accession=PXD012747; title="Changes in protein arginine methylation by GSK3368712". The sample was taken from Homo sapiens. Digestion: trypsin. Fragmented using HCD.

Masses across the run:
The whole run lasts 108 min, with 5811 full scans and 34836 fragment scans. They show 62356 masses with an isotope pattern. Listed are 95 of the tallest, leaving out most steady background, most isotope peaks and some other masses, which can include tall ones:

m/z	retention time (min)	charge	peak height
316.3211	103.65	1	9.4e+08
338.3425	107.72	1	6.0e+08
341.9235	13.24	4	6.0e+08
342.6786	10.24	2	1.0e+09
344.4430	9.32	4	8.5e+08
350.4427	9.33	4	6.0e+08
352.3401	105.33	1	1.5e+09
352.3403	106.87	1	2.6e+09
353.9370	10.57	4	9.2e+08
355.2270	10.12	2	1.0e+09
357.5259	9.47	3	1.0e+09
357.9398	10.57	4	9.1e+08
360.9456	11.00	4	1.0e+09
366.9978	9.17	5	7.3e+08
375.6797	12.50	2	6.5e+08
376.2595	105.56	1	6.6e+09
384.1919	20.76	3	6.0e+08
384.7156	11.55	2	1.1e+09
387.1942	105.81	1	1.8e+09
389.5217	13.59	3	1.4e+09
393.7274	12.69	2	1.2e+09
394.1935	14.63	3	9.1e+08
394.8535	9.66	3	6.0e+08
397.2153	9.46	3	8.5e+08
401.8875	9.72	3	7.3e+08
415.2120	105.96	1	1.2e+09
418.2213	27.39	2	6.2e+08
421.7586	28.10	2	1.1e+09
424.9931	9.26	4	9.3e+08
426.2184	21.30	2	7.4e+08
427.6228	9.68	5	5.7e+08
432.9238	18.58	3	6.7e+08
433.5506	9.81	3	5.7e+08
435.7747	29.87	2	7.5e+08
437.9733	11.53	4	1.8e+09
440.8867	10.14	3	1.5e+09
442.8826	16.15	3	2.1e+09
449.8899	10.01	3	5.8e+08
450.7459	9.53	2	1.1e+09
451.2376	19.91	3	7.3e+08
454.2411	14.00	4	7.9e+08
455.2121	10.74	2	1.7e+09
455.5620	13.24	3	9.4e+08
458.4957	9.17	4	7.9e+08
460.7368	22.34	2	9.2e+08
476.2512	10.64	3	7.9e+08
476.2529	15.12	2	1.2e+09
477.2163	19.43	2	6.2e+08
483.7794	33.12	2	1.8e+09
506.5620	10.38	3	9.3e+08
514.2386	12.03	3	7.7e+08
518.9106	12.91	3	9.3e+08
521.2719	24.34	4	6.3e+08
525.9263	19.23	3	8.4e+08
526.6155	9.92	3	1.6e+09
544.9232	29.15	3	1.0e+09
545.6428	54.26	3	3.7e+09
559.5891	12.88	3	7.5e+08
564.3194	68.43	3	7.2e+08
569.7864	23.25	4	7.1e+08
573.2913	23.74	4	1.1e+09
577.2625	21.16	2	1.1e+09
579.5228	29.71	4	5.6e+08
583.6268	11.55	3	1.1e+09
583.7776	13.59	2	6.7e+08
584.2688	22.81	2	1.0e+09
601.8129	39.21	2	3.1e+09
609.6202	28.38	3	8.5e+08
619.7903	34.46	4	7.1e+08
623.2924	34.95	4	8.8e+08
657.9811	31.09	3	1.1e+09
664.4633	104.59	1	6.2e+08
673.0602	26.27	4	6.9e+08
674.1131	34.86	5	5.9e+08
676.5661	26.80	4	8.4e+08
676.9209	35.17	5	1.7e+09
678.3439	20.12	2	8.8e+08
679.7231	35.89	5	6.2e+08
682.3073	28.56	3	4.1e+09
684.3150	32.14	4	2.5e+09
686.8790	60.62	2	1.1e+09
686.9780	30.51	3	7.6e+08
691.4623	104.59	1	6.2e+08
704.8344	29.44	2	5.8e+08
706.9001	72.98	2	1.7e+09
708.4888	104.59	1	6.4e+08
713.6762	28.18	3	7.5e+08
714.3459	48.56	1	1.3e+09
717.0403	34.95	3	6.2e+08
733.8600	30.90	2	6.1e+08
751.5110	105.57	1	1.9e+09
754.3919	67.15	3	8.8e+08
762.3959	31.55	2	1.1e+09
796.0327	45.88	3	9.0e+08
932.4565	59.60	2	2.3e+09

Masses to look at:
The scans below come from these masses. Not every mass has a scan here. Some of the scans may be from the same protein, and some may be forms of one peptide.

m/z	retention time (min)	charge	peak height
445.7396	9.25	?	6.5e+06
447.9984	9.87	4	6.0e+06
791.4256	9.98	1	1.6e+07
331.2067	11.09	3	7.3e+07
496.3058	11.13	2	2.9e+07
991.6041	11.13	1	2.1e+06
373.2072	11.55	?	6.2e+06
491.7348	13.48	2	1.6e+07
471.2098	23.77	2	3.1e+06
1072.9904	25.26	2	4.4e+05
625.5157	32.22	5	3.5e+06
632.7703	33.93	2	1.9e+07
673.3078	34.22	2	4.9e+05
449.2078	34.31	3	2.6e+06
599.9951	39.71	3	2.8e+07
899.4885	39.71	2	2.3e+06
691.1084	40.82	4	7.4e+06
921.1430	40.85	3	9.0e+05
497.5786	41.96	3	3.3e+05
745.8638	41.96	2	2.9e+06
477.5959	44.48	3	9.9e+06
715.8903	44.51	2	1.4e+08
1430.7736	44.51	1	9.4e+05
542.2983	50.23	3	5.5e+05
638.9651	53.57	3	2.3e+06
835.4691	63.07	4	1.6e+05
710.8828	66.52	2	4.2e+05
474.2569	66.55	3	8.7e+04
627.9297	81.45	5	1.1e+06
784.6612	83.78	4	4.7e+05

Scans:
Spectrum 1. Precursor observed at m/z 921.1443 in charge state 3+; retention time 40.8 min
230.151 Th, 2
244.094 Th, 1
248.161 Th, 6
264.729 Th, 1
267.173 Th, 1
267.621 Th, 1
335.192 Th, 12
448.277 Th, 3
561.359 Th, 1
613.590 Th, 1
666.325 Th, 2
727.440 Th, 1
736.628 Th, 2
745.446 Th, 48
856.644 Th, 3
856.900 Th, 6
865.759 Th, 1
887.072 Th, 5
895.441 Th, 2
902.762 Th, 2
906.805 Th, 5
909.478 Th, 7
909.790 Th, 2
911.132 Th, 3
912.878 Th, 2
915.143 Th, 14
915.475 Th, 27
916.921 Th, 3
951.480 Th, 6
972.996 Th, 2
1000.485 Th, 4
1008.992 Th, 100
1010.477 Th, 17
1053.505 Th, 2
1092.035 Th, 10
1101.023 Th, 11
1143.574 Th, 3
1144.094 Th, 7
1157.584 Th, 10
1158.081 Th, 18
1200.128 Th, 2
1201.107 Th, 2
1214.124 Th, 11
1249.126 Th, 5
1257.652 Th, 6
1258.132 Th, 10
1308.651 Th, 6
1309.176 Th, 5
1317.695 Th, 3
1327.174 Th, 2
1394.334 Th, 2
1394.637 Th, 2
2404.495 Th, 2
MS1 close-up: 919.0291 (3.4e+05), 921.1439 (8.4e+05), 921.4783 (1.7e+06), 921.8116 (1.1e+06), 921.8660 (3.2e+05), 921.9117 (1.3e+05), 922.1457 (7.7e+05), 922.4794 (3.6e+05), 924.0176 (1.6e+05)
Explained peaks:
- 248.161: y_2
- 335.192: y_3
- 448.277: y_4
- 561.359: y_5
- 745.446: y_7
- 666.325: b_14++
- 951.480: b_20++
- 1008.992: b_21++
- 1101.023: b_23++
- 1157.584: b_24++
- 1214.124: b_25++
- 1257.652: b_26++
- 230.151: y_2-H2O
- 727.440: y_7-H2O
- 244.094: b_3-H2O
- 1000.485: b_21-NH3++
- 1092.035: b_23-H2O++
- 1249.126: b_26-NH3++
- 915.143: precursor-H2O+++
- 915.475: precursor-NH3+++
- 1158.081: b_24++ isotope
Suggested sequence: SSSMSVTGGR(me)GGPRPVSSSIDPSLLSTK [tentative, 45%]; or SSSMSVTGGRGGPR(me)PVSSSIDPSLLSTK [tentative, 45%]
The fragments leave the site open.
Source protein: Neuron navigator 1 (NAV1, Q8NEY1)

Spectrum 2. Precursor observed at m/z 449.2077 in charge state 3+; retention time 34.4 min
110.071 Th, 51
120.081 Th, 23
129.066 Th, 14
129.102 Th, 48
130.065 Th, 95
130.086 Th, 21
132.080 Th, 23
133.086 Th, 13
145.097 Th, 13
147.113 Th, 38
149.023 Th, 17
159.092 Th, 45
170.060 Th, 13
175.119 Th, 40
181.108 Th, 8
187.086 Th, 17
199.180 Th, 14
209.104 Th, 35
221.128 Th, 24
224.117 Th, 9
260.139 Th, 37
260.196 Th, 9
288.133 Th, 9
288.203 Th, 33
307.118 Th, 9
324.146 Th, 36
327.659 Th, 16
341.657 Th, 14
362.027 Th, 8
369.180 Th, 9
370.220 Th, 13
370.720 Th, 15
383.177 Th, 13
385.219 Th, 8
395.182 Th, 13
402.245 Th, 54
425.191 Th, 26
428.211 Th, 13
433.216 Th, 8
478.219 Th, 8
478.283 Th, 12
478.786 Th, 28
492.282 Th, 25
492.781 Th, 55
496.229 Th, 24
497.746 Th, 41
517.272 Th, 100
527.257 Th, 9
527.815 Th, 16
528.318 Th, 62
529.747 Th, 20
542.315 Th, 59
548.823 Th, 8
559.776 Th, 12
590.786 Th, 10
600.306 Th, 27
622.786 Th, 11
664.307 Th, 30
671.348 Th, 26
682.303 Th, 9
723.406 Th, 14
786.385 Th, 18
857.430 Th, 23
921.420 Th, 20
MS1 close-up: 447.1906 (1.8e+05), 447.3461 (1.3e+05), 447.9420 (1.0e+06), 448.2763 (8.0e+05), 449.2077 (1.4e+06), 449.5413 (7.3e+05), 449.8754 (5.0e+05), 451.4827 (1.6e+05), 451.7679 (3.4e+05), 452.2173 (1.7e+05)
Explained peaks:
- 175.119: y_1
- 288.203: y_2
- 402.245: y_3
- 517.272: y_4
- 664.307: y_5
- 921.420: y_7
- 529.747: y_8++
- 622.786: y_9++
- 288.133: b_2
- 425.191: b_3
- 496.229: b_4
- 682.303: b_5
- 341.657: b_5++
- 385.219: y_3-NH3
- 600.306: y_5-CH4SO
- 324.146: y_5-NH3++
- 786.385: y_6-CH4SO
- 857.430: y_7-CH4SO
- 497.746: y_8-CH4SO++
- 590.786: y_9-CH4SO++
- 478.219: b_4-H2O
- 260.139: a_2
- 395.182: WHA internal
- 110.071: imm. H
- 159.092: imm. W
Suggested sequence: TWHAWM(ox)DNIR [confident, 99%]
Source protein: Valine--tRNA ligase (VARS1, P26640)

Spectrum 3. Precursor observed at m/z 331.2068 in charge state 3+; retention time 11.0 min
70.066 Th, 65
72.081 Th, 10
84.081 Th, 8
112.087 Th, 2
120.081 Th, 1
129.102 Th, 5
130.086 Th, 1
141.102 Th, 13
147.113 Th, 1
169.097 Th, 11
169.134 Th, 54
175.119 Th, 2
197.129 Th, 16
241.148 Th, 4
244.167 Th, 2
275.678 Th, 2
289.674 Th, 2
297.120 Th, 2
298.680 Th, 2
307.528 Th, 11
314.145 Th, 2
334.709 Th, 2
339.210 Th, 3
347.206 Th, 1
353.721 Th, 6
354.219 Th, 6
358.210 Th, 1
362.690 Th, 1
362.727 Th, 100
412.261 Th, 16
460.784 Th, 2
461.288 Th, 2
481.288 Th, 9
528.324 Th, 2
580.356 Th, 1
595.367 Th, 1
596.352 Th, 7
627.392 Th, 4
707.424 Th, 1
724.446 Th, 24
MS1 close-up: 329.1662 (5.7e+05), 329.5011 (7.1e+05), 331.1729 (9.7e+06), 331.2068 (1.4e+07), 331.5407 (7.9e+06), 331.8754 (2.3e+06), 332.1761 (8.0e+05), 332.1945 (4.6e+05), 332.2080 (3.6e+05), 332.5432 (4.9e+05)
Explained peaks:
- 147.113: y_1
- 244.167: y_2
- 358.210: y_4
- 528.324: y_5
- 627.392: y_6
- 724.446: y_7
- 362.727: y_7++
- 412.261: y_8++
- 460.784: y_9++
- 307.528: y_9+++
- 169.097: b_2
- 129.102: y_1-H2O
- 130.086: y_1-NH3
- 707.424: y_7-NH3
- 347.206: b_4-H2O
- 141.102: a_2
- 169.134: PV-CO internal
- 197.129: PV internal
- 481.288: PVR(me)GG internal
- 70.066: imm. P
- 72.081: imm. V
- 84.081: imm. K-NH3
- 461.288: y_9++ isotope
Suggested sequence: APVPVR(me)GGPK [confident, 99%]
Source protein: Interleukin enhancer-binding factor 3 (ILF3, Q12906)

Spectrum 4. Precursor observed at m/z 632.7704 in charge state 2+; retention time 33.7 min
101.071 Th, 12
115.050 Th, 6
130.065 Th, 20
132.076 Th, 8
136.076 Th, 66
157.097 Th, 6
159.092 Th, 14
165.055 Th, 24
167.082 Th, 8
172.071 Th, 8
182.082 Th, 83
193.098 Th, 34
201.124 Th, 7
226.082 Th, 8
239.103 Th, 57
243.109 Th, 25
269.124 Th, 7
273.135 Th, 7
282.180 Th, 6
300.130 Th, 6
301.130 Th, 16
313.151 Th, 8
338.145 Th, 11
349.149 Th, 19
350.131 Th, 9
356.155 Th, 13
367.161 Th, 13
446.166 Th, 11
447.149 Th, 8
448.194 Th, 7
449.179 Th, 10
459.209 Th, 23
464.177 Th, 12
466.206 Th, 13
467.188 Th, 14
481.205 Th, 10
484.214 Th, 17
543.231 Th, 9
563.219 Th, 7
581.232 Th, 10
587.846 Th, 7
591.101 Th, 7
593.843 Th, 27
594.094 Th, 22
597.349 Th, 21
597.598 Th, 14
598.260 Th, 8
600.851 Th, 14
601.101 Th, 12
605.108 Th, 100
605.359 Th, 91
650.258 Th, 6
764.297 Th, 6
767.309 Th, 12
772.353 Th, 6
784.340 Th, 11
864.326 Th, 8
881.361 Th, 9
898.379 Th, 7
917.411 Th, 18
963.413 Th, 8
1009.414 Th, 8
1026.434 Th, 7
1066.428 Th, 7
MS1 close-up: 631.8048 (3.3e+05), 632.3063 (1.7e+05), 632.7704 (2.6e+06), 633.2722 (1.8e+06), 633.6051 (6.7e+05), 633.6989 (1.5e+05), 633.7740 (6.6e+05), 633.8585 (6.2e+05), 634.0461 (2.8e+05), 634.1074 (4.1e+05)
Explained peaks: no assignments
Suggested sequence: not identified

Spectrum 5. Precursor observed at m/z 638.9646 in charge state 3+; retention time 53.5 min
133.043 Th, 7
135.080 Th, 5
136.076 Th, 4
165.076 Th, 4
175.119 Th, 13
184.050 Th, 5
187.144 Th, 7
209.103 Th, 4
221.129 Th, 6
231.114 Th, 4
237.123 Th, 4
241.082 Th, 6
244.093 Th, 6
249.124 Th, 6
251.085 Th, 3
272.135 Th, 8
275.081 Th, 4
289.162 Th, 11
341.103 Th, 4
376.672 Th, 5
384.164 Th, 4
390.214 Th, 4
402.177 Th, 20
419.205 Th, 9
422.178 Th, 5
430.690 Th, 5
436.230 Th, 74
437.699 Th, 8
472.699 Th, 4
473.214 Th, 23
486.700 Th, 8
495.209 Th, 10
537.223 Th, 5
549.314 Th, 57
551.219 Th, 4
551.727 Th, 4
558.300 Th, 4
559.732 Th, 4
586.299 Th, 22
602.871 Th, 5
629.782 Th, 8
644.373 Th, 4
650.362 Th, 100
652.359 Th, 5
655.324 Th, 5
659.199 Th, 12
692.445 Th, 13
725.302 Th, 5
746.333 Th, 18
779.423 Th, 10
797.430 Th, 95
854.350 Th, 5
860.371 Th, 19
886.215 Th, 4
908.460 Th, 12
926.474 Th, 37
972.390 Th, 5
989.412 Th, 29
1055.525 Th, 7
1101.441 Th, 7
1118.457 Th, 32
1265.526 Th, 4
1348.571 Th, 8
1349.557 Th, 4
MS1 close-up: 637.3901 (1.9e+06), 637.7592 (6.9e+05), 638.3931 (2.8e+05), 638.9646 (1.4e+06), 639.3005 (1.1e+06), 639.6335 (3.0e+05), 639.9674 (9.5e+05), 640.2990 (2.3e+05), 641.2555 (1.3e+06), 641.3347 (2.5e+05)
Explained peaks:
- 175.119: y_1
- 289.162: y_2
- 436.230: y_3
- 549.314: y_4
- 650.362: y_5
- 797.430: y_6
- 926.474: y_7
- 1055.525: y_8
- 402.177: b_3
- 473.214: b_4
- 586.299: b_5
- 746.333: b_6
- 860.371: b_7
- 430.690: b_7++
- 989.412: b_8
- 495.209: b_8++
- 1118.457: b_9
- 559.732: b_9++
- 1265.526: b_10
- 272.135: y_2-NH3
- 419.205: y_3-NH3
- 779.423: y_6-H2O
- 390.214: y_6-H2O++
- 908.460: y_7-H2O
- 384.164: b_3-H2O
- 422.178: b_7-NH3++
- 972.390: b_8-NH3
- 486.700: b_8-NH3++
- 1101.441: b_9-NH3
- 551.219: b_9-NH3++
- 1348.571: b_11-H2O
- 1349.557: b_11-NH3
- 237.123: a_2
- 558.300: a_5
- 209.103: HA internal
- 221.129: FT-CO internal
- 231.114: FT-H2O internal
- 244.093: NE internal
- 249.124: FT internal
- 275.081: C(cam)N internal
- 133.043: imm. C(cam)
- 136.076: imm. Y
Suggested sequence: TYHALC(cam)NEEFTIFNR [confident, 99%]
Source protein: Cohesin subunit SA-2 (STAG2, Q8N3U4)

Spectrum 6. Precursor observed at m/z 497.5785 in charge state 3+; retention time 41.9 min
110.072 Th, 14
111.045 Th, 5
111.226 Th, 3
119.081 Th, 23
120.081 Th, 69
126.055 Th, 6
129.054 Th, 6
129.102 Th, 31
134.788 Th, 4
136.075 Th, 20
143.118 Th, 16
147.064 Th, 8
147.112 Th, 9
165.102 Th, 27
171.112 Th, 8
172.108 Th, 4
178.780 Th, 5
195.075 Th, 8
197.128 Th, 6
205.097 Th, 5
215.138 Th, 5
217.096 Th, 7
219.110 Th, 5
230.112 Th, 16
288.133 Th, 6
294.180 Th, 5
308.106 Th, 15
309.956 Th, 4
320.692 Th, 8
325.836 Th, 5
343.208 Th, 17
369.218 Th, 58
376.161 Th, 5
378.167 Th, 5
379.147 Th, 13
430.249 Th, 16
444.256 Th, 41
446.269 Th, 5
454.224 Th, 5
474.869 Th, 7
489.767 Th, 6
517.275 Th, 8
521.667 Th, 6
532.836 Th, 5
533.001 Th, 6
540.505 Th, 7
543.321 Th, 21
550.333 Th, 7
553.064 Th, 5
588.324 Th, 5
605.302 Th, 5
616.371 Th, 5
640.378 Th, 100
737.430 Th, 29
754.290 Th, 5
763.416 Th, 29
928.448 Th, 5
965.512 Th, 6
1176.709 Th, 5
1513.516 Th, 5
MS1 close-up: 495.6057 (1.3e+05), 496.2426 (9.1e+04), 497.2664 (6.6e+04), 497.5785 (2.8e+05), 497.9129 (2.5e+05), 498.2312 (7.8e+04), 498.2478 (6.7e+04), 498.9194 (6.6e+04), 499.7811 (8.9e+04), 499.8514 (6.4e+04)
Explained peaks:
- 343.208: y_3
- 172.108: y_3++
- 444.256: y_4
- 543.321: y_5
- 640.378: y_6
- 320.692: y_6++
- 737.430: y_7
- 369.218: y_7++
- 965.512: y_10
- 308.106: b_2
- 379.147: b_3
- 754.290: b_7
- 197.128: PV internal
- 205.097: FG internal
- 294.180: PPV internal
- 376.161: FGGN internal
- 120.081: imm. F
Suggested sequence: FC(cam)AFGGNPPVTGPR(me) [confident, 99%]
Source protein: DNA-directed RNA polymerase I subunit RPA34 (POLR1G, O15446)

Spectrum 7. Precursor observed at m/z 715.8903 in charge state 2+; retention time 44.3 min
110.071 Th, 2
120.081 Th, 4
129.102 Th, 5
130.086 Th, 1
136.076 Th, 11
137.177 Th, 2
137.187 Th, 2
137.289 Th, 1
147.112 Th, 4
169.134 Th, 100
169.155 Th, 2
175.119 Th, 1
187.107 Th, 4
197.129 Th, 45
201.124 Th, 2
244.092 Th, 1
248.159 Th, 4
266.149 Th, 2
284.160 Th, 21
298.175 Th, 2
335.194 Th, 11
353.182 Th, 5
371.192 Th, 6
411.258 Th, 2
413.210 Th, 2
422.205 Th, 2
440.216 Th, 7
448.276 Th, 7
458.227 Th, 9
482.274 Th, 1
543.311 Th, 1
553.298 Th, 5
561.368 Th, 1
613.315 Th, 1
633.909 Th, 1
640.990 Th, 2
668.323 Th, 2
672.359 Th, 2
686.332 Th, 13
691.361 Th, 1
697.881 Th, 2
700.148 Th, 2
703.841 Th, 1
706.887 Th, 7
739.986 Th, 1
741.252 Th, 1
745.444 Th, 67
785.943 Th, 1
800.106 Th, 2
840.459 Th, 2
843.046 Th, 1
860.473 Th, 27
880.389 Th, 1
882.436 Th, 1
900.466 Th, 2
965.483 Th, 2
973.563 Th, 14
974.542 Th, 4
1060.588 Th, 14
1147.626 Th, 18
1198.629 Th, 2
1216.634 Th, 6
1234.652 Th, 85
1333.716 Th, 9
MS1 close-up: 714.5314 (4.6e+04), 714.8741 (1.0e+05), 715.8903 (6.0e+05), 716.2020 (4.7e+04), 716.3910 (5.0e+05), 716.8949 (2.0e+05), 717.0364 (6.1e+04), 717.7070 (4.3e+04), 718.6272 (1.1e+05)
Explained peaks:
- 147.112: y_1
- 248.159: y_2
- 335.194: y_3
- 448.276: y_4
- 561.368: y_5
- 745.444: y_7
- 860.473: y_8
- 973.563: y_9
- 1060.588: y_10
- 1147.626: y_11
- 1234.652: y_12
- 1333.716: y_13
- 197.129: b_2
- 284.160: b_3
- 371.192: b_4
- 458.227: b_5
- 686.332: b_7
- 129.102: y_1-H2O
- 130.086: y_1-NH3
- 1216.634: y_12-H2O
- 266.149: b_3-H2O
- 353.182: b_4-H2O
- 440.216: b_5-H2O
- 553.298: b_6-H2O
- 668.323: b_7-H2O
- 965.483: b_10-H2O
- 169.134: a_2
- 706.887: precursor-H2O++
- 187.107: VS internal
- 201.124: SI internal
- 298.175: PSL internal
- 411.258: PSLL internal
Suggested sequence: PVSSSIDPSLLSTK [confident, 99%]
Source protein: Neuron navigator 1 (NAV1, Q8NEY1)

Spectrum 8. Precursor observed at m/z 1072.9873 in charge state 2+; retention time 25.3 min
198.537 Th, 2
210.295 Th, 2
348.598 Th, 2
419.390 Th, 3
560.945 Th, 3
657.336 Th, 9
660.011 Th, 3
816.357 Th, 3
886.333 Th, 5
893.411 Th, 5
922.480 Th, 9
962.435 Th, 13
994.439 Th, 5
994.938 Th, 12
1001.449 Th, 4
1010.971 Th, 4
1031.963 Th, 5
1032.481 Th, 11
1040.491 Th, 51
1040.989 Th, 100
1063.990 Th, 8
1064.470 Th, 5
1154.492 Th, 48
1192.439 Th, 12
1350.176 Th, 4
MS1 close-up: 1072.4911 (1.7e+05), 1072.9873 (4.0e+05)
Explained peaks: no assignments
Suggested sequence: not identified

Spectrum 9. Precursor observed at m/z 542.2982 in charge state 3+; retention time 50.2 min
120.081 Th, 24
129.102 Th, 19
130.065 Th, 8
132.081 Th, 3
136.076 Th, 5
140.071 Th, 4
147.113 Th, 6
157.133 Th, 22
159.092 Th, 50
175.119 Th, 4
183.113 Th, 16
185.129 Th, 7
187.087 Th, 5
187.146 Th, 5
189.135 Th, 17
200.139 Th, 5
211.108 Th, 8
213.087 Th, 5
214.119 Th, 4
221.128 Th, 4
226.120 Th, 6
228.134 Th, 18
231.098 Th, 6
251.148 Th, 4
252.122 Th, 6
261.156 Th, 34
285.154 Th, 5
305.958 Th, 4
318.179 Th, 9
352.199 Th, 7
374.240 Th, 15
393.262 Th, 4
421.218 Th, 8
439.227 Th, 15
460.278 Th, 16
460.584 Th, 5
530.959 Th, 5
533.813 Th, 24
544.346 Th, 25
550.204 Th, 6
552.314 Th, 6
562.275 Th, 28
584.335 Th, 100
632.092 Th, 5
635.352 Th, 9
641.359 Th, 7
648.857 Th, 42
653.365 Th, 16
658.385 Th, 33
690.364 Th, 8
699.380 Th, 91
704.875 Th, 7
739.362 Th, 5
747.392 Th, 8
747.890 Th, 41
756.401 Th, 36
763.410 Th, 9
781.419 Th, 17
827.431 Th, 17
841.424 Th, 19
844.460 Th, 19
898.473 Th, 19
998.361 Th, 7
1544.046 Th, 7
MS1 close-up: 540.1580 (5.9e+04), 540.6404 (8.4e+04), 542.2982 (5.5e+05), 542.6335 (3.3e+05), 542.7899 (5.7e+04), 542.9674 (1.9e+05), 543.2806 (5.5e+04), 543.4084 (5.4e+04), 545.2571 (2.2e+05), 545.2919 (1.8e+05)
Explained peaks:
- 147.113: y_1
- 261.156: y_2
- 374.240: y_3
- 544.346: y_5
- 658.385: y_6
- 844.460: y_7
- 352.199: b_3
- 439.227: b_4
- 552.314: b_5
- 653.365: b_6
- 781.419: b_7
- 129.102: y_1-H2O
- 641.359: y_6-NH3
- 827.431: y_7-NH3
- 421.218: b_4-H2O
- 635.352: b_6-H2O
- 318.179: b_6-H2O++
- 763.410: b_7-H2O
- 187.146: a_2
- 285.154: NGL internal
- 159.092: imm. W
Suggested sequence: TLHSLTQWNGLINK [confident, 99%]
Source protein: Putative HERC2-like protein 3 (HERC2P3, Q9BVR0) (or a close relative)

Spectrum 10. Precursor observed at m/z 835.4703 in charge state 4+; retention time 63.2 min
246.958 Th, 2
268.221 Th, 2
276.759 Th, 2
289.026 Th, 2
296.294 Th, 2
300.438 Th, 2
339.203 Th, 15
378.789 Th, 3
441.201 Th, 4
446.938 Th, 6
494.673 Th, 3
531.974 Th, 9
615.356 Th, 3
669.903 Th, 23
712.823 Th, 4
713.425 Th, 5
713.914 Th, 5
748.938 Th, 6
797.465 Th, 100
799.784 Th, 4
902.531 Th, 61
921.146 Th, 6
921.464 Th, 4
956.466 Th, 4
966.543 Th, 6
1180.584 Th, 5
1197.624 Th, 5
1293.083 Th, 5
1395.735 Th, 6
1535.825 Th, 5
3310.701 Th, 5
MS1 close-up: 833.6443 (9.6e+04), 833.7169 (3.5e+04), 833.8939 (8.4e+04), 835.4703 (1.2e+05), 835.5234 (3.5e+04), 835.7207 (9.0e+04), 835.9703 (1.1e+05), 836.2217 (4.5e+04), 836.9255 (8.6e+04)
Explained peaks:
- 669.903: y_12++
- 446.938: y_12+++
- 713.425: y_13++
- 748.938: y_14++
- 797.465: y_15++
- 531.974: y_15+++
- 902.531: y_17++
- 966.543: b_9
- 1197.624: b_12
- 1535.825: b_15
- 1180.584: b_12-NH3
- 339.203: PLQ internal
Suggested sequence: ILEGPQQSLSGSPLQPIPASPPPQIPPGLR(me)PR [tentative, 55%]; or ILEGPQQSLSGSPLQPIPASPPPQIPPGLRPR(me) [doubtful, 5%]
The fragments leave the site open.
Source protein: DNA-directed RNA polymerase I subunit RPA34 (POLR1G, O15446), if the peptide is right

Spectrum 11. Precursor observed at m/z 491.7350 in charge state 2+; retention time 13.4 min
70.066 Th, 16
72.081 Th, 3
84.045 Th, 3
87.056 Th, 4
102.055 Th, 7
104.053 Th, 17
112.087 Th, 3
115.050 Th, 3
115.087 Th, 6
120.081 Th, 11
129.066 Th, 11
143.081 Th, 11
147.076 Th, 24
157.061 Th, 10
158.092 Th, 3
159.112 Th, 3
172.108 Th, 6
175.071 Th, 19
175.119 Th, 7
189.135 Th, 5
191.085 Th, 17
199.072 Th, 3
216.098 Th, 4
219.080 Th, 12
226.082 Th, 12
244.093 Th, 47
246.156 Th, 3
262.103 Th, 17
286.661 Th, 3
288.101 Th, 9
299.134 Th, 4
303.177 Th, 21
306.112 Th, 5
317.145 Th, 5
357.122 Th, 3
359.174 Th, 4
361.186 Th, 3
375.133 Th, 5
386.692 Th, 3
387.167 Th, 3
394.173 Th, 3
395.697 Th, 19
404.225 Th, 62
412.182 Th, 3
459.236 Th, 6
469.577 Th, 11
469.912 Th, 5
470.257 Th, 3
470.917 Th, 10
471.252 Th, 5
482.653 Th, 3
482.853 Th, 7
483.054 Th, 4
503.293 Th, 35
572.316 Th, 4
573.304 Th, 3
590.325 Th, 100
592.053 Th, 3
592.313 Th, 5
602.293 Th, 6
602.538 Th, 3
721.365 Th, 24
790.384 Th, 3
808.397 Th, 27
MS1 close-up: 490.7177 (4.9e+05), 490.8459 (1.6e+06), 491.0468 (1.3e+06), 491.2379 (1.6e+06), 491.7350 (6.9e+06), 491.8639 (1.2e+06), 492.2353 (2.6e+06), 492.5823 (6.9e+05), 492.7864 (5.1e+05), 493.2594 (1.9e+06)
Explained peaks:
- 189.135: y_1
- 246.156: y_2
- 303.177: y_3
- 404.225: y_4
- 503.293: y_5
- 590.325: y_6
- 721.365: y_7
- 361.186: y_7++
- 808.397: y_8
- 175.071: b_2
- 262.103: b_3
- 172.108: y_1-NH3
- 572.316: y_6-H2O
- 573.304: y_6-NH3
- 286.661: y_6-H2O++
- 790.384: y_8-H2O
- 395.697: y_8-H2O++
- 157.061: b_2-H2O
- 244.093: b_3-H2O
- 375.133: b_4-H2O
- 147.076: a_2
- 87.056: GG-CO internal
- 115.050: GG internal
- 191.085: SM-CO internal
- 216.098: TGG internal
- 219.080: SM internal
- 288.101: SSM-H2O internal
- 306.112: SSM internal
- 72.081: imm. V
- 104.053: imm. M
Suggested sequence: SSSMSVTGGR(me) [confident, 99%]
Source protein: Neuron navigator 1 (NAV1, Q8NEY1)

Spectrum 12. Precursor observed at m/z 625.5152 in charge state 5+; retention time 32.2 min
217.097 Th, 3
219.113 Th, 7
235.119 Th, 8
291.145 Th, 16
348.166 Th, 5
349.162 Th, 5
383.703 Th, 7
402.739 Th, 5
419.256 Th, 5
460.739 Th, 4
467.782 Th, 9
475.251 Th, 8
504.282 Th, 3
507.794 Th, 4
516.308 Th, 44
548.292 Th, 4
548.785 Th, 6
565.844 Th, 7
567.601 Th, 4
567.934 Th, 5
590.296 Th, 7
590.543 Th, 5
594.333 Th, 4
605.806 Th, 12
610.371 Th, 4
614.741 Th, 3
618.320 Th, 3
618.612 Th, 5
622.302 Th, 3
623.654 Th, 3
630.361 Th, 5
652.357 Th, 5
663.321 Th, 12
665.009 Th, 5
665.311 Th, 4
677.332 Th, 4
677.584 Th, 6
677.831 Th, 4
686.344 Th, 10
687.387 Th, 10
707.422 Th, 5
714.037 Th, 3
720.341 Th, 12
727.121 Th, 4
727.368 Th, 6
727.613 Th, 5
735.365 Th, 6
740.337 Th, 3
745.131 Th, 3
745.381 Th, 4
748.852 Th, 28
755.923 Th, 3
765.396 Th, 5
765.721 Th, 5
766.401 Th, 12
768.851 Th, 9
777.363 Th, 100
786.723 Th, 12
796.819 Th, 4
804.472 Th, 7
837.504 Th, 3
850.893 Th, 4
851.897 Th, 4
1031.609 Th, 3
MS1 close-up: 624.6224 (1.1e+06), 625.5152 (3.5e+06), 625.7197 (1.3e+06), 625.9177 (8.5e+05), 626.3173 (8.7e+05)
Explained peaks:
- 837.504: y_7
- 419.256: y_7++
- 467.782: y_8++
- 1031.609: y_9
- 516.308: y_9++
- 565.844: y_10++
- 630.361: y_11++
- 687.387: y_12++
- 504.282: y_13+++
- 618.320: y_17+++
- 686.344: y_19+++
- 735.365: y_20+++
- 786.723: y_22+++
- 219.113: b_2
- 652.357: b_6
- 766.401: b_7
- 383.703: b_7++
- 460.739: b_9++
- 507.794: y_9-NH3++
- 349.162: PHN internal
Suggested sequence: FAAKPHNPGFGM(ox)GGPMHNEVPPPPNLR(me2)GR [doubtful, 20%]; or FAAKPHNPGFGMGGPM(ox)HNEVPPPPNLR(me2)GR [doubtful, 15%]
The fragments leave the site open.
Source protein: Interleukin enhancer-binding factor 3 (ILF3, Q12906), if the peptide is right

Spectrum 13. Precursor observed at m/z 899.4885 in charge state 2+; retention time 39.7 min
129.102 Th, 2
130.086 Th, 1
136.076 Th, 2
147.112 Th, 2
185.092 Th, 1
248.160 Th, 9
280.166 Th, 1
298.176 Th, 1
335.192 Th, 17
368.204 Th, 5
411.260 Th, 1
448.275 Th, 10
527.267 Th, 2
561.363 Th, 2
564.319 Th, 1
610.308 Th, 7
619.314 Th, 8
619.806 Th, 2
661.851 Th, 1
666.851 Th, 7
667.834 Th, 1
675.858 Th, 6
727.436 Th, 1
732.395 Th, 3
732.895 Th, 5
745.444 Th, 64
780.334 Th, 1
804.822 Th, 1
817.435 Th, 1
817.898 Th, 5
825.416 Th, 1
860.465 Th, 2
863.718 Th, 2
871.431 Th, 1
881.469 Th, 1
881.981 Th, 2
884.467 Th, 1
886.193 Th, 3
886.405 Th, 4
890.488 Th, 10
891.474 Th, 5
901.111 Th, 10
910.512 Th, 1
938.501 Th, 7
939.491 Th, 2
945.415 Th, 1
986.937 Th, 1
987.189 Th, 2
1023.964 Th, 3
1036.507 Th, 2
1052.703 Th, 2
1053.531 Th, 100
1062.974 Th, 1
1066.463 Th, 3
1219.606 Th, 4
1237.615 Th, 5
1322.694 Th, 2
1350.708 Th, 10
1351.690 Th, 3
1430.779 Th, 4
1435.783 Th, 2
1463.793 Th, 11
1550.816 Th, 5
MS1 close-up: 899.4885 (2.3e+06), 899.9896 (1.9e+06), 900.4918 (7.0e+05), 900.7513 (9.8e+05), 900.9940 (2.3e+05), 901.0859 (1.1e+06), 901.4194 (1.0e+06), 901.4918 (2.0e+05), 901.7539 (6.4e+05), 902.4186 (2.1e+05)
Compared with scan 7, this peptide measures about 367.20 Da heavier. Recurring here: scan 7's y_1, y_2, y_3, y_4, y_5, y_7 and y_8. Shifted by that mass: that scan's b_2 to 564.319 (b_6 here), b_5 to 825.416 (b_9 here), b_7 to 1053.531 (b_11 here).
Explained peaks:
- 147.112: y_1
- 248.160: y_2
- 335.192: y_3
- 448.275: y_4
- 561.363: y_5
- 745.444: y_7
- 860.465: y_8
- 1430.779: y_14
- 368.204: b_4
- 564.319: b_6
- 825.416: b_9
- 938.501: b_10
- 1053.531: b_11
- 527.267: b_11++
- 1237.615: b_13
- 619.314: b_13++
- 1350.708: b_14
- 675.858: b_14++
- 1463.793: b_15
- 732.395: b_15++
- 1550.816: b_16
- 129.102: y_1-H2O
- 130.086: y_1-NH3
- 727.436: y_7-H2O
- 1036.507: b_11-NH3
- 1219.606: b_13-H2O
- 610.308: b_13-H2O++
- 666.851: b_14-H2O++
- 817.435: b_17-H2O++
- 910.512: a_10
- 1435.783: a_15
- 890.488: precursor-H2O++
- 185.092: PS internal
- 280.166: PSL-H2O internal
- 298.176: PSL internal
- 411.260: PSLL internal
- 732.895: b_15++ isotope
Suggested sequence: GGPRPVSSSIDPSLLSTK [confident, 99%]
Source protein: Neuron navigator 1 (NAV1, Q8NEY1)

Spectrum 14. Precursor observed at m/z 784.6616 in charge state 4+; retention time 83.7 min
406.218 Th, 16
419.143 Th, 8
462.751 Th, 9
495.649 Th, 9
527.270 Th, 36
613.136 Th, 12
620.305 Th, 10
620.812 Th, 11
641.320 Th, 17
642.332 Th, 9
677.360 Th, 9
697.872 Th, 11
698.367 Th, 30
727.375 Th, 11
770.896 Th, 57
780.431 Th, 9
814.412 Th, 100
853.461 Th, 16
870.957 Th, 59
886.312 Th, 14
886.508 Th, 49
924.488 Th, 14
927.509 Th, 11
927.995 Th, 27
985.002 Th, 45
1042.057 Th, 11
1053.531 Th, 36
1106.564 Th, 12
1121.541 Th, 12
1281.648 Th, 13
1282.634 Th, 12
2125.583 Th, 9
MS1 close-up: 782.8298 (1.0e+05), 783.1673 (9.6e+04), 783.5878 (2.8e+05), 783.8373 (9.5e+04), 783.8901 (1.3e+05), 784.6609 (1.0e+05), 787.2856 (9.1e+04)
Explained peaks:
- 620.812: y_12++
- 677.360: y_13++
- 927.995: y_18++
- 1042.057: y_20++
- 1106.564: y_21++
- 853.461: b_9
- 924.488: b_10
- 462.751: b_10++
- 1053.531: b_11
- 527.270: b_11++
- 1281.648: b_13
- 641.320: b_13++
- 697.872: b_14++
Suggested sequence: GGLRPGSLDAEIDLLSSTLAELNGGRGH(ox)ASR [doubtful, 35%]
Source protein: Thyroid receptor-interacting protein 6 (TRIP6, Q15654), if the peptide is right

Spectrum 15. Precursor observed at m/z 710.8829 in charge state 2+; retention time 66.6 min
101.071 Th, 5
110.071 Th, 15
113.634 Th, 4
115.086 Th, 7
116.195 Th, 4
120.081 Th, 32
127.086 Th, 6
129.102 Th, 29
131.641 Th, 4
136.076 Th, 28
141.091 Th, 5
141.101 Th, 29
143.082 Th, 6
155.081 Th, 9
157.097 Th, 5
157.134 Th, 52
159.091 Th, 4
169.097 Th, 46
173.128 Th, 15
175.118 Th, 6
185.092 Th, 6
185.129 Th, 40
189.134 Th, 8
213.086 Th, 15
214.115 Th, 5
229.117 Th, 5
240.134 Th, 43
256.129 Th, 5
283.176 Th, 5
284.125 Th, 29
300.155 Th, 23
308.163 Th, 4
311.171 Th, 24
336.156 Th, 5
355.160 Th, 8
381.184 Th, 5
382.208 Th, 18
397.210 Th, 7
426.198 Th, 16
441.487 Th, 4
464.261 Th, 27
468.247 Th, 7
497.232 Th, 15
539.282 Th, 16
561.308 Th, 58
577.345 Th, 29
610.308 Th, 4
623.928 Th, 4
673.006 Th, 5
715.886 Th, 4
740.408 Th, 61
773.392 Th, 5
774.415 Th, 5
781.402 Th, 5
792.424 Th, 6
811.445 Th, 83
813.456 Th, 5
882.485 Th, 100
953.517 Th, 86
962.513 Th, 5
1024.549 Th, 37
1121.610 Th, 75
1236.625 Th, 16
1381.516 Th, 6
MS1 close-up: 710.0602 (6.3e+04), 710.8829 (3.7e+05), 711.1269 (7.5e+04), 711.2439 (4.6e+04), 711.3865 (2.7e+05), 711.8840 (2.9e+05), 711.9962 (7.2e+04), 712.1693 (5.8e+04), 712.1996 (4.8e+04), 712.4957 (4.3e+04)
Explained peaks:
- 189.134: y_1
- 464.261: y_3
- 577.345: y_4
- 740.408: y_5
- 811.445: y_6
- 882.485: y_7
- 953.517: y_8
- 1024.549: y_9
- 1121.610: y_10
- 561.308: y_10++
- 1236.625: y_11
- 185.129: b_2
- 300.155: b_3
- 397.210: b_4
- 468.247: b_5
- 539.282: b_6
- 157.134: a_2
- 115.086: AA-CO internal
- 141.101: PA-CO internal
- 143.082: AA internal
- 169.097: PA internal
- 185.092: DP-CO internal
- 213.086: DP internal
- 229.117: LD internal
- 240.134: PAA internal
- 284.125: DPA internal
- 311.171: PAAA internal
- 355.160: DPAA internal
- 382.208: PAAAA internal
- 101.071: imm. Q
- 120.081: imm. F
- 136.076: imm. Y
Suggested sequence: ALDPAAAAYLFQR(me) [confident, 99%]
Source protein: Nuclear receptor corepressor 1 (NCOR1, O75376)

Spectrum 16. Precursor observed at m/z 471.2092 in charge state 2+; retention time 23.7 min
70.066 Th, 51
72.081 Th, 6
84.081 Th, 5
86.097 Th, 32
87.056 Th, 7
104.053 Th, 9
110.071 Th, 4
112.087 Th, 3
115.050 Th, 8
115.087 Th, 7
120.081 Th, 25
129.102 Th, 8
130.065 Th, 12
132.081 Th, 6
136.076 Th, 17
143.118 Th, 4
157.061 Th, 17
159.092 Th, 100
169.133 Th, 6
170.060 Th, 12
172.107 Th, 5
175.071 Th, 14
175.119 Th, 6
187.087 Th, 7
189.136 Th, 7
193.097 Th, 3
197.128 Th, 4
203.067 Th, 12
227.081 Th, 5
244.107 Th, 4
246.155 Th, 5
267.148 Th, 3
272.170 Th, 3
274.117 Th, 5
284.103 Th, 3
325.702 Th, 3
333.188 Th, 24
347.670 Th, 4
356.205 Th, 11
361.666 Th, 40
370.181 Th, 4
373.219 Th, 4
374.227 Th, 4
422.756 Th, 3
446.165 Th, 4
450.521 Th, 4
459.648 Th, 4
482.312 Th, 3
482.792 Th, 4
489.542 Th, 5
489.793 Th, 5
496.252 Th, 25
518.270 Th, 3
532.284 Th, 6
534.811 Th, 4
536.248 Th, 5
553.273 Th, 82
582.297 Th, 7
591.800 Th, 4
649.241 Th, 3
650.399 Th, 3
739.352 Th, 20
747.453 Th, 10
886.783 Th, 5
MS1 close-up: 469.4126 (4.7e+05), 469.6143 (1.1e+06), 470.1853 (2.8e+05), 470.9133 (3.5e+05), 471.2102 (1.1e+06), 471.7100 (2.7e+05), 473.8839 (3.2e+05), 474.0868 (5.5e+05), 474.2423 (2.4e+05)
Explained peaks:
- 189.136: y_1
- 246.155: y_2
- 333.188: y_3
- 496.252: y_4
- 553.273: y_5
- 739.352: y_6
- 370.181: y_6++
- 203.067: b_2
- 446.165: b_4
- 172.107: y_1-NH3
- 536.248: y_5-NH3
- 361.666: y_6-NH3++
- 175.071: a_2
- 244.107: WG internal
- 136.076: imm. Y
- 159.092: imm. W
Suggested sequence: SDWGYSGR(me) [confident, 99%]
Source protein: OTU domain-containing protein 4 (OTUD4, Q01804)

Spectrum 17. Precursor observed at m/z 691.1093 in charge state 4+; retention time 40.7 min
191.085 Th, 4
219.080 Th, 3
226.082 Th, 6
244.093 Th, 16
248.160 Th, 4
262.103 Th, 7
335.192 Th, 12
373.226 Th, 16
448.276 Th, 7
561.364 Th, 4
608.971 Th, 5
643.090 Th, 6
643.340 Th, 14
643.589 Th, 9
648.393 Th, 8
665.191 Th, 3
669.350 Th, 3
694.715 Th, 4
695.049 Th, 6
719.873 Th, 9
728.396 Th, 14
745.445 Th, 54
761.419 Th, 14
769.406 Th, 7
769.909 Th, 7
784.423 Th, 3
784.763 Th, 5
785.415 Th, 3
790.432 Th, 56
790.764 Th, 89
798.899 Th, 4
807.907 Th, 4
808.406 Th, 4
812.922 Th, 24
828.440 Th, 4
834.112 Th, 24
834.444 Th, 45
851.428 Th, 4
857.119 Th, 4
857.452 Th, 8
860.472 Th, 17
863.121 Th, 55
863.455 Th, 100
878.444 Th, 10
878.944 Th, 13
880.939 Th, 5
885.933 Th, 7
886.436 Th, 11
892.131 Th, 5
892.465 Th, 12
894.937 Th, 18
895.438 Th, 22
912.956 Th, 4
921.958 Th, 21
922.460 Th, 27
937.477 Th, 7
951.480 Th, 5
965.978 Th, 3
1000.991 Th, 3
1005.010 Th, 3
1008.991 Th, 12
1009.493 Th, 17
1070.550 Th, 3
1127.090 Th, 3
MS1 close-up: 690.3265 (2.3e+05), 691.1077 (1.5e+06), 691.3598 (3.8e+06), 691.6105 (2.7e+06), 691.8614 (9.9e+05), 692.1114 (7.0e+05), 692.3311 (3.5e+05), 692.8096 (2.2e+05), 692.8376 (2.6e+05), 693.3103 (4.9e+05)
Explained peaks:
- 248.160: y_2
- 335.192: y_3
- 448.276: y_4
- 561.364: y_5
- 648.393: y_6
- 745.445: y_7
- 373.226: y_7++
- 860.472: y_8
- 694.715: y_21+++
- 728.396: y_22+++
- 761.419: y_23+++
- 790.432: y_24+++
- 834.112: y_25+++
- 863.121: y_26+++
- 892.131: y_27+++
- 669.350: y_27++++
- 262.103: b_3
- 807.907: b_17++
- 851.428: b_18++
- 894.937: b_19++
- 951.480: b_20++
- 1008.991: b_21++
- 244.093: b_3-H2O
- 798.899: b_17-H2O++
- 885.933: b_19-H2O++
- 191.085: SM-CO internal
- 219.080: SM internal
- 695.049: y_21+++ isotope
- 790.764: y_24+++ isotope
- 808.406: b_17++ isotope
- 834.444: y_25+++ isotope
- 863.455: y_26+++ isotope
- 886.436: b_19-H2O++ isotope
- 892.465: y_27+++ isotope
- 895.438: b_19++ isotope
- 1009.493: b_21++ isotope
Suggested sequence: SSSMSVTGGR(me)GGPRPVSSSIDPSLLSTK [tentative, 50%]; or SSSMSVTGGRGGPR(me)PVSSSIDPSLLSTK [tentative, 50%]
The fragments leave the site open.
Source protein: Neuron navigator 1 (NAV1, Q8NEY1)

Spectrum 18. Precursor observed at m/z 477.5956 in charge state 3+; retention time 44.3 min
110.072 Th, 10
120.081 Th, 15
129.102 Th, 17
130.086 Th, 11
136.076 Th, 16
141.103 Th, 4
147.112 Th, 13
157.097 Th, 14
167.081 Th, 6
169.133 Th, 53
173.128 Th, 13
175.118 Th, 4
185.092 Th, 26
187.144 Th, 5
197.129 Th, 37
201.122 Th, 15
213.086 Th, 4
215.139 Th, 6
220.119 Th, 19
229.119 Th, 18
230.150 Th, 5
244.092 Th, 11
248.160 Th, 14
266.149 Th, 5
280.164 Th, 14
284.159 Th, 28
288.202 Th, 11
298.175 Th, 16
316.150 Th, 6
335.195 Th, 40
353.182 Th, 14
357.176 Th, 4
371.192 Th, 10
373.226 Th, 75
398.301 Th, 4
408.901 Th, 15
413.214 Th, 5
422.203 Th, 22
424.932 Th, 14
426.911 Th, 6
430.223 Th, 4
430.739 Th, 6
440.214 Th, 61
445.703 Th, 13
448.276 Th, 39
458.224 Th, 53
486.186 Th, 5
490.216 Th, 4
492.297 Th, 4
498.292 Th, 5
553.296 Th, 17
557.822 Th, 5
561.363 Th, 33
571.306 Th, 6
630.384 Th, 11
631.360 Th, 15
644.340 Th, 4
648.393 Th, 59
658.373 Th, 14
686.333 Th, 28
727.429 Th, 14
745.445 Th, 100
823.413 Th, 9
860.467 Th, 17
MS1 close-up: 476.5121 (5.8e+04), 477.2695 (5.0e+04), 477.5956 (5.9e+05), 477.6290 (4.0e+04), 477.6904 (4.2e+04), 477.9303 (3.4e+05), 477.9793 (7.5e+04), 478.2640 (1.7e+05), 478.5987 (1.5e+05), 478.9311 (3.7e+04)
The same neutral mass as scan 7, at another charge and at about the same time. Shared peaks include that scan's b_7, y_1, y_2, y_3, y_4, y_5, y_7 and y_8.
Explained peaks:
- 147.112: y_1
- 248.160: y_2
- 335.195: y_3
- 448.276: y_4
- 561.363: y_5
- 648.393: y_6
- 745.445: y_7
- 373.226: y_7++
- 860.467: y_8
- 430.739: y_8++
- 197.129: b_2
- 284.159: b_3
- 371.192: b_4
- 458.224: b_5
- 571.306: b_6
- 686.333: b_7
- 129.102: y_1-H2O
- 130.086: y_1-NH3
- 230.150: y_2-H2O
- 630.384: y_6-H2O
- 631.360: y_6-NH3
- 727.429: y_7-H2O
- 266.149: b_3-H2O
- 353.182: b_4-H2O
- 440.214: b_5-H2O
- 553.296: b_6-H2O
- 169.133: a_2
- 157.097: PS-CO internal
- 167.081: PS-H2O internal
- 173.128: SI-CO internal
- 185.092: PS internal
- 201.122: SI internal
- 213.086: DP internal
- 229.119: ID internal
- 280.164: PSL-H2O internal
- 298.175: PSL internal
- 316.150: SID internal
- 498.292: PSLLS internal
Suggested sequence: PVSSSIDPSLLSTK [confident, 99%]
Source protein: Neuron navigator 1 (NAV1, Q8NEY1)

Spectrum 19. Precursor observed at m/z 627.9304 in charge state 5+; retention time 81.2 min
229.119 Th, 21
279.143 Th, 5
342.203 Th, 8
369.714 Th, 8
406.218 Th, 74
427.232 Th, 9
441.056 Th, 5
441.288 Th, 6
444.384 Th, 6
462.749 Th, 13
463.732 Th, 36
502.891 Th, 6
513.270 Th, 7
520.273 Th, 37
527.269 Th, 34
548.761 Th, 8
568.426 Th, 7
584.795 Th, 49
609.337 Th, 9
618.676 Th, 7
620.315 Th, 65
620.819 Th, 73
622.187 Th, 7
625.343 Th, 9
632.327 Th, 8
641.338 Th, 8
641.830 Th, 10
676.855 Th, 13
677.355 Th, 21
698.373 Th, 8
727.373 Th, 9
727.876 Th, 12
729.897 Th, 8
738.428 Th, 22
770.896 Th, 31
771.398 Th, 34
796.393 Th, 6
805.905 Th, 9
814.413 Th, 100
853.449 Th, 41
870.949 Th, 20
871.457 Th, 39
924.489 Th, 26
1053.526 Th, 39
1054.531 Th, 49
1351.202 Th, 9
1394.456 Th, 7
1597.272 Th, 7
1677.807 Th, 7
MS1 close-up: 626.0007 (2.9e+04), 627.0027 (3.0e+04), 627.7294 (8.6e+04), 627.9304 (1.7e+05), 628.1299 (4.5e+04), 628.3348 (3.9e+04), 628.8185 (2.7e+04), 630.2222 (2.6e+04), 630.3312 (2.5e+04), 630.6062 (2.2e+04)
Explained peaks:
- 620.819: y_12++
- 677.355: y_13++
- 727.876: y_14++
- 771.398: y_15++
- 871.457: y_17++
- 625.343: b_7
- 738.428: b_8
- 369.714: b_8++
- 853.449: b_9
- 427.232: b_9++
- 924.489: b_10
- 462.749: b_10++
- 1053.526: b_11
- 527.269: b_11++
- 796.393: y_8-NH3
- 805.905: y_16-H2O++
- 632.327: b_13-H2O++
- 342.203: IDL internal
- 1054.531: b_11 isotope
Suggested sequence: GGLRPGSLDAEIDLLSSTLAELNGGRGH(ox)ASR [doubtful, 30%]
Source protein: Thyroid receptor-interacting protein 6 (TRIP6, Q15654), if the peptide is right

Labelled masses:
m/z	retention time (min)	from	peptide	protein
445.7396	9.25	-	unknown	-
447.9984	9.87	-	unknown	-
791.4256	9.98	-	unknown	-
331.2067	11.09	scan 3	APVPVR(me)GGPK	ILF3
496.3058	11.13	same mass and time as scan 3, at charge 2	APVPVR(me)GGPK	ILF3
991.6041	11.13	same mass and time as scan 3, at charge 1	APVPVR(me)GGPK	ILF3
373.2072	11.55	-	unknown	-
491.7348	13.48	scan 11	SSSMSVTGGR(me)	NAV1
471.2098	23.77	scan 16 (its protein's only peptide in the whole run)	SDWGYSGR(me)	OTUD4 (rests on one peptide)
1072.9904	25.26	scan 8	unknown	-
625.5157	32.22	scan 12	FAAKPHNPGFGM(ox)GGPMHNEVPPPPNLR(me2)GR (only a guess)	ILF3, if the peptide is right
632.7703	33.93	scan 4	unknown	-
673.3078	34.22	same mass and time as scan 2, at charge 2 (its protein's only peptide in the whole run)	TWHAWM(ox)DNIR	VARS1 (rests on one peptide)
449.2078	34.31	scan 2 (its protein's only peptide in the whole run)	TWHAWM(ox)DNIR	VARS1 (rests on one peptide)
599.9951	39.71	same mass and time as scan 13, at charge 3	GGPRPVSSSIDPSLLSTK	NAV1
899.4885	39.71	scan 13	GGPRPVSSSIDPSLLSTK	NAV1
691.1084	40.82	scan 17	SSSMSVTGGR(me)GGPRPVSSSIDPSLLSTK (site uncertain)	NAV1
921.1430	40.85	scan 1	SSSMSVTGGR(me)GGPRPVSSSIDPSLLSTK (site uncertain)	NAV1
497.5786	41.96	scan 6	FC(cam)AFGGNPPVTGPR(me)	POLR1G
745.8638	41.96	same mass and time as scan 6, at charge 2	FC(cam)AFGGNPPVTGPR(me)	POLR1G
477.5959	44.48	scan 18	PVSSSIDPSLLSTK	NAV1
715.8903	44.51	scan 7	PVSSSIDPSLLSTK	NAV1
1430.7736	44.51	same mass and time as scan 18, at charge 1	PVSSSIDPSLLSTK	NAV1
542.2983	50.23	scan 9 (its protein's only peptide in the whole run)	TLHSLTQWNGLINK	HERC2P3 (or a close relative) (rests on one peptide)
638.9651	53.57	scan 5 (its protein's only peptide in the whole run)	TYHALC(cam)NEEFTIFNR	STAG2 (rests on one peptide)
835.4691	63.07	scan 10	ILEGPQQSLSGSPLQPIPASPPPQIPPGLR(me)PR (uncertain)	POLR1G, if the peptide is right
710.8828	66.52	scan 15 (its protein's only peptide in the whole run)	ALDPAAAAYLFQR(me)	NCOR1 (rests on one peptide)
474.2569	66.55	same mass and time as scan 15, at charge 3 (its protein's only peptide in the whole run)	ALDPAAAAYLFQR(me)	NCOR1 (rests on one peptide)
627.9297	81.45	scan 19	GGLRPGSLDAEIDLLSSTLAELNGGRGH(ox)ASR (only a guess)	TRIP6, if the peptide is right
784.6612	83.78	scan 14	GGLRPGSLDAEIDLLSSTLAELNGGRGH(ox)ASR (only a guess)	TRIP6, if the peptide is right

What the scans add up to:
- Scans 1, 7, 11, 13, 17 and 18: 4 peptides of Neuron navigator 1 (NAV1, Q8NEY1). These scans cover residues 679-706 of its 1877 residues.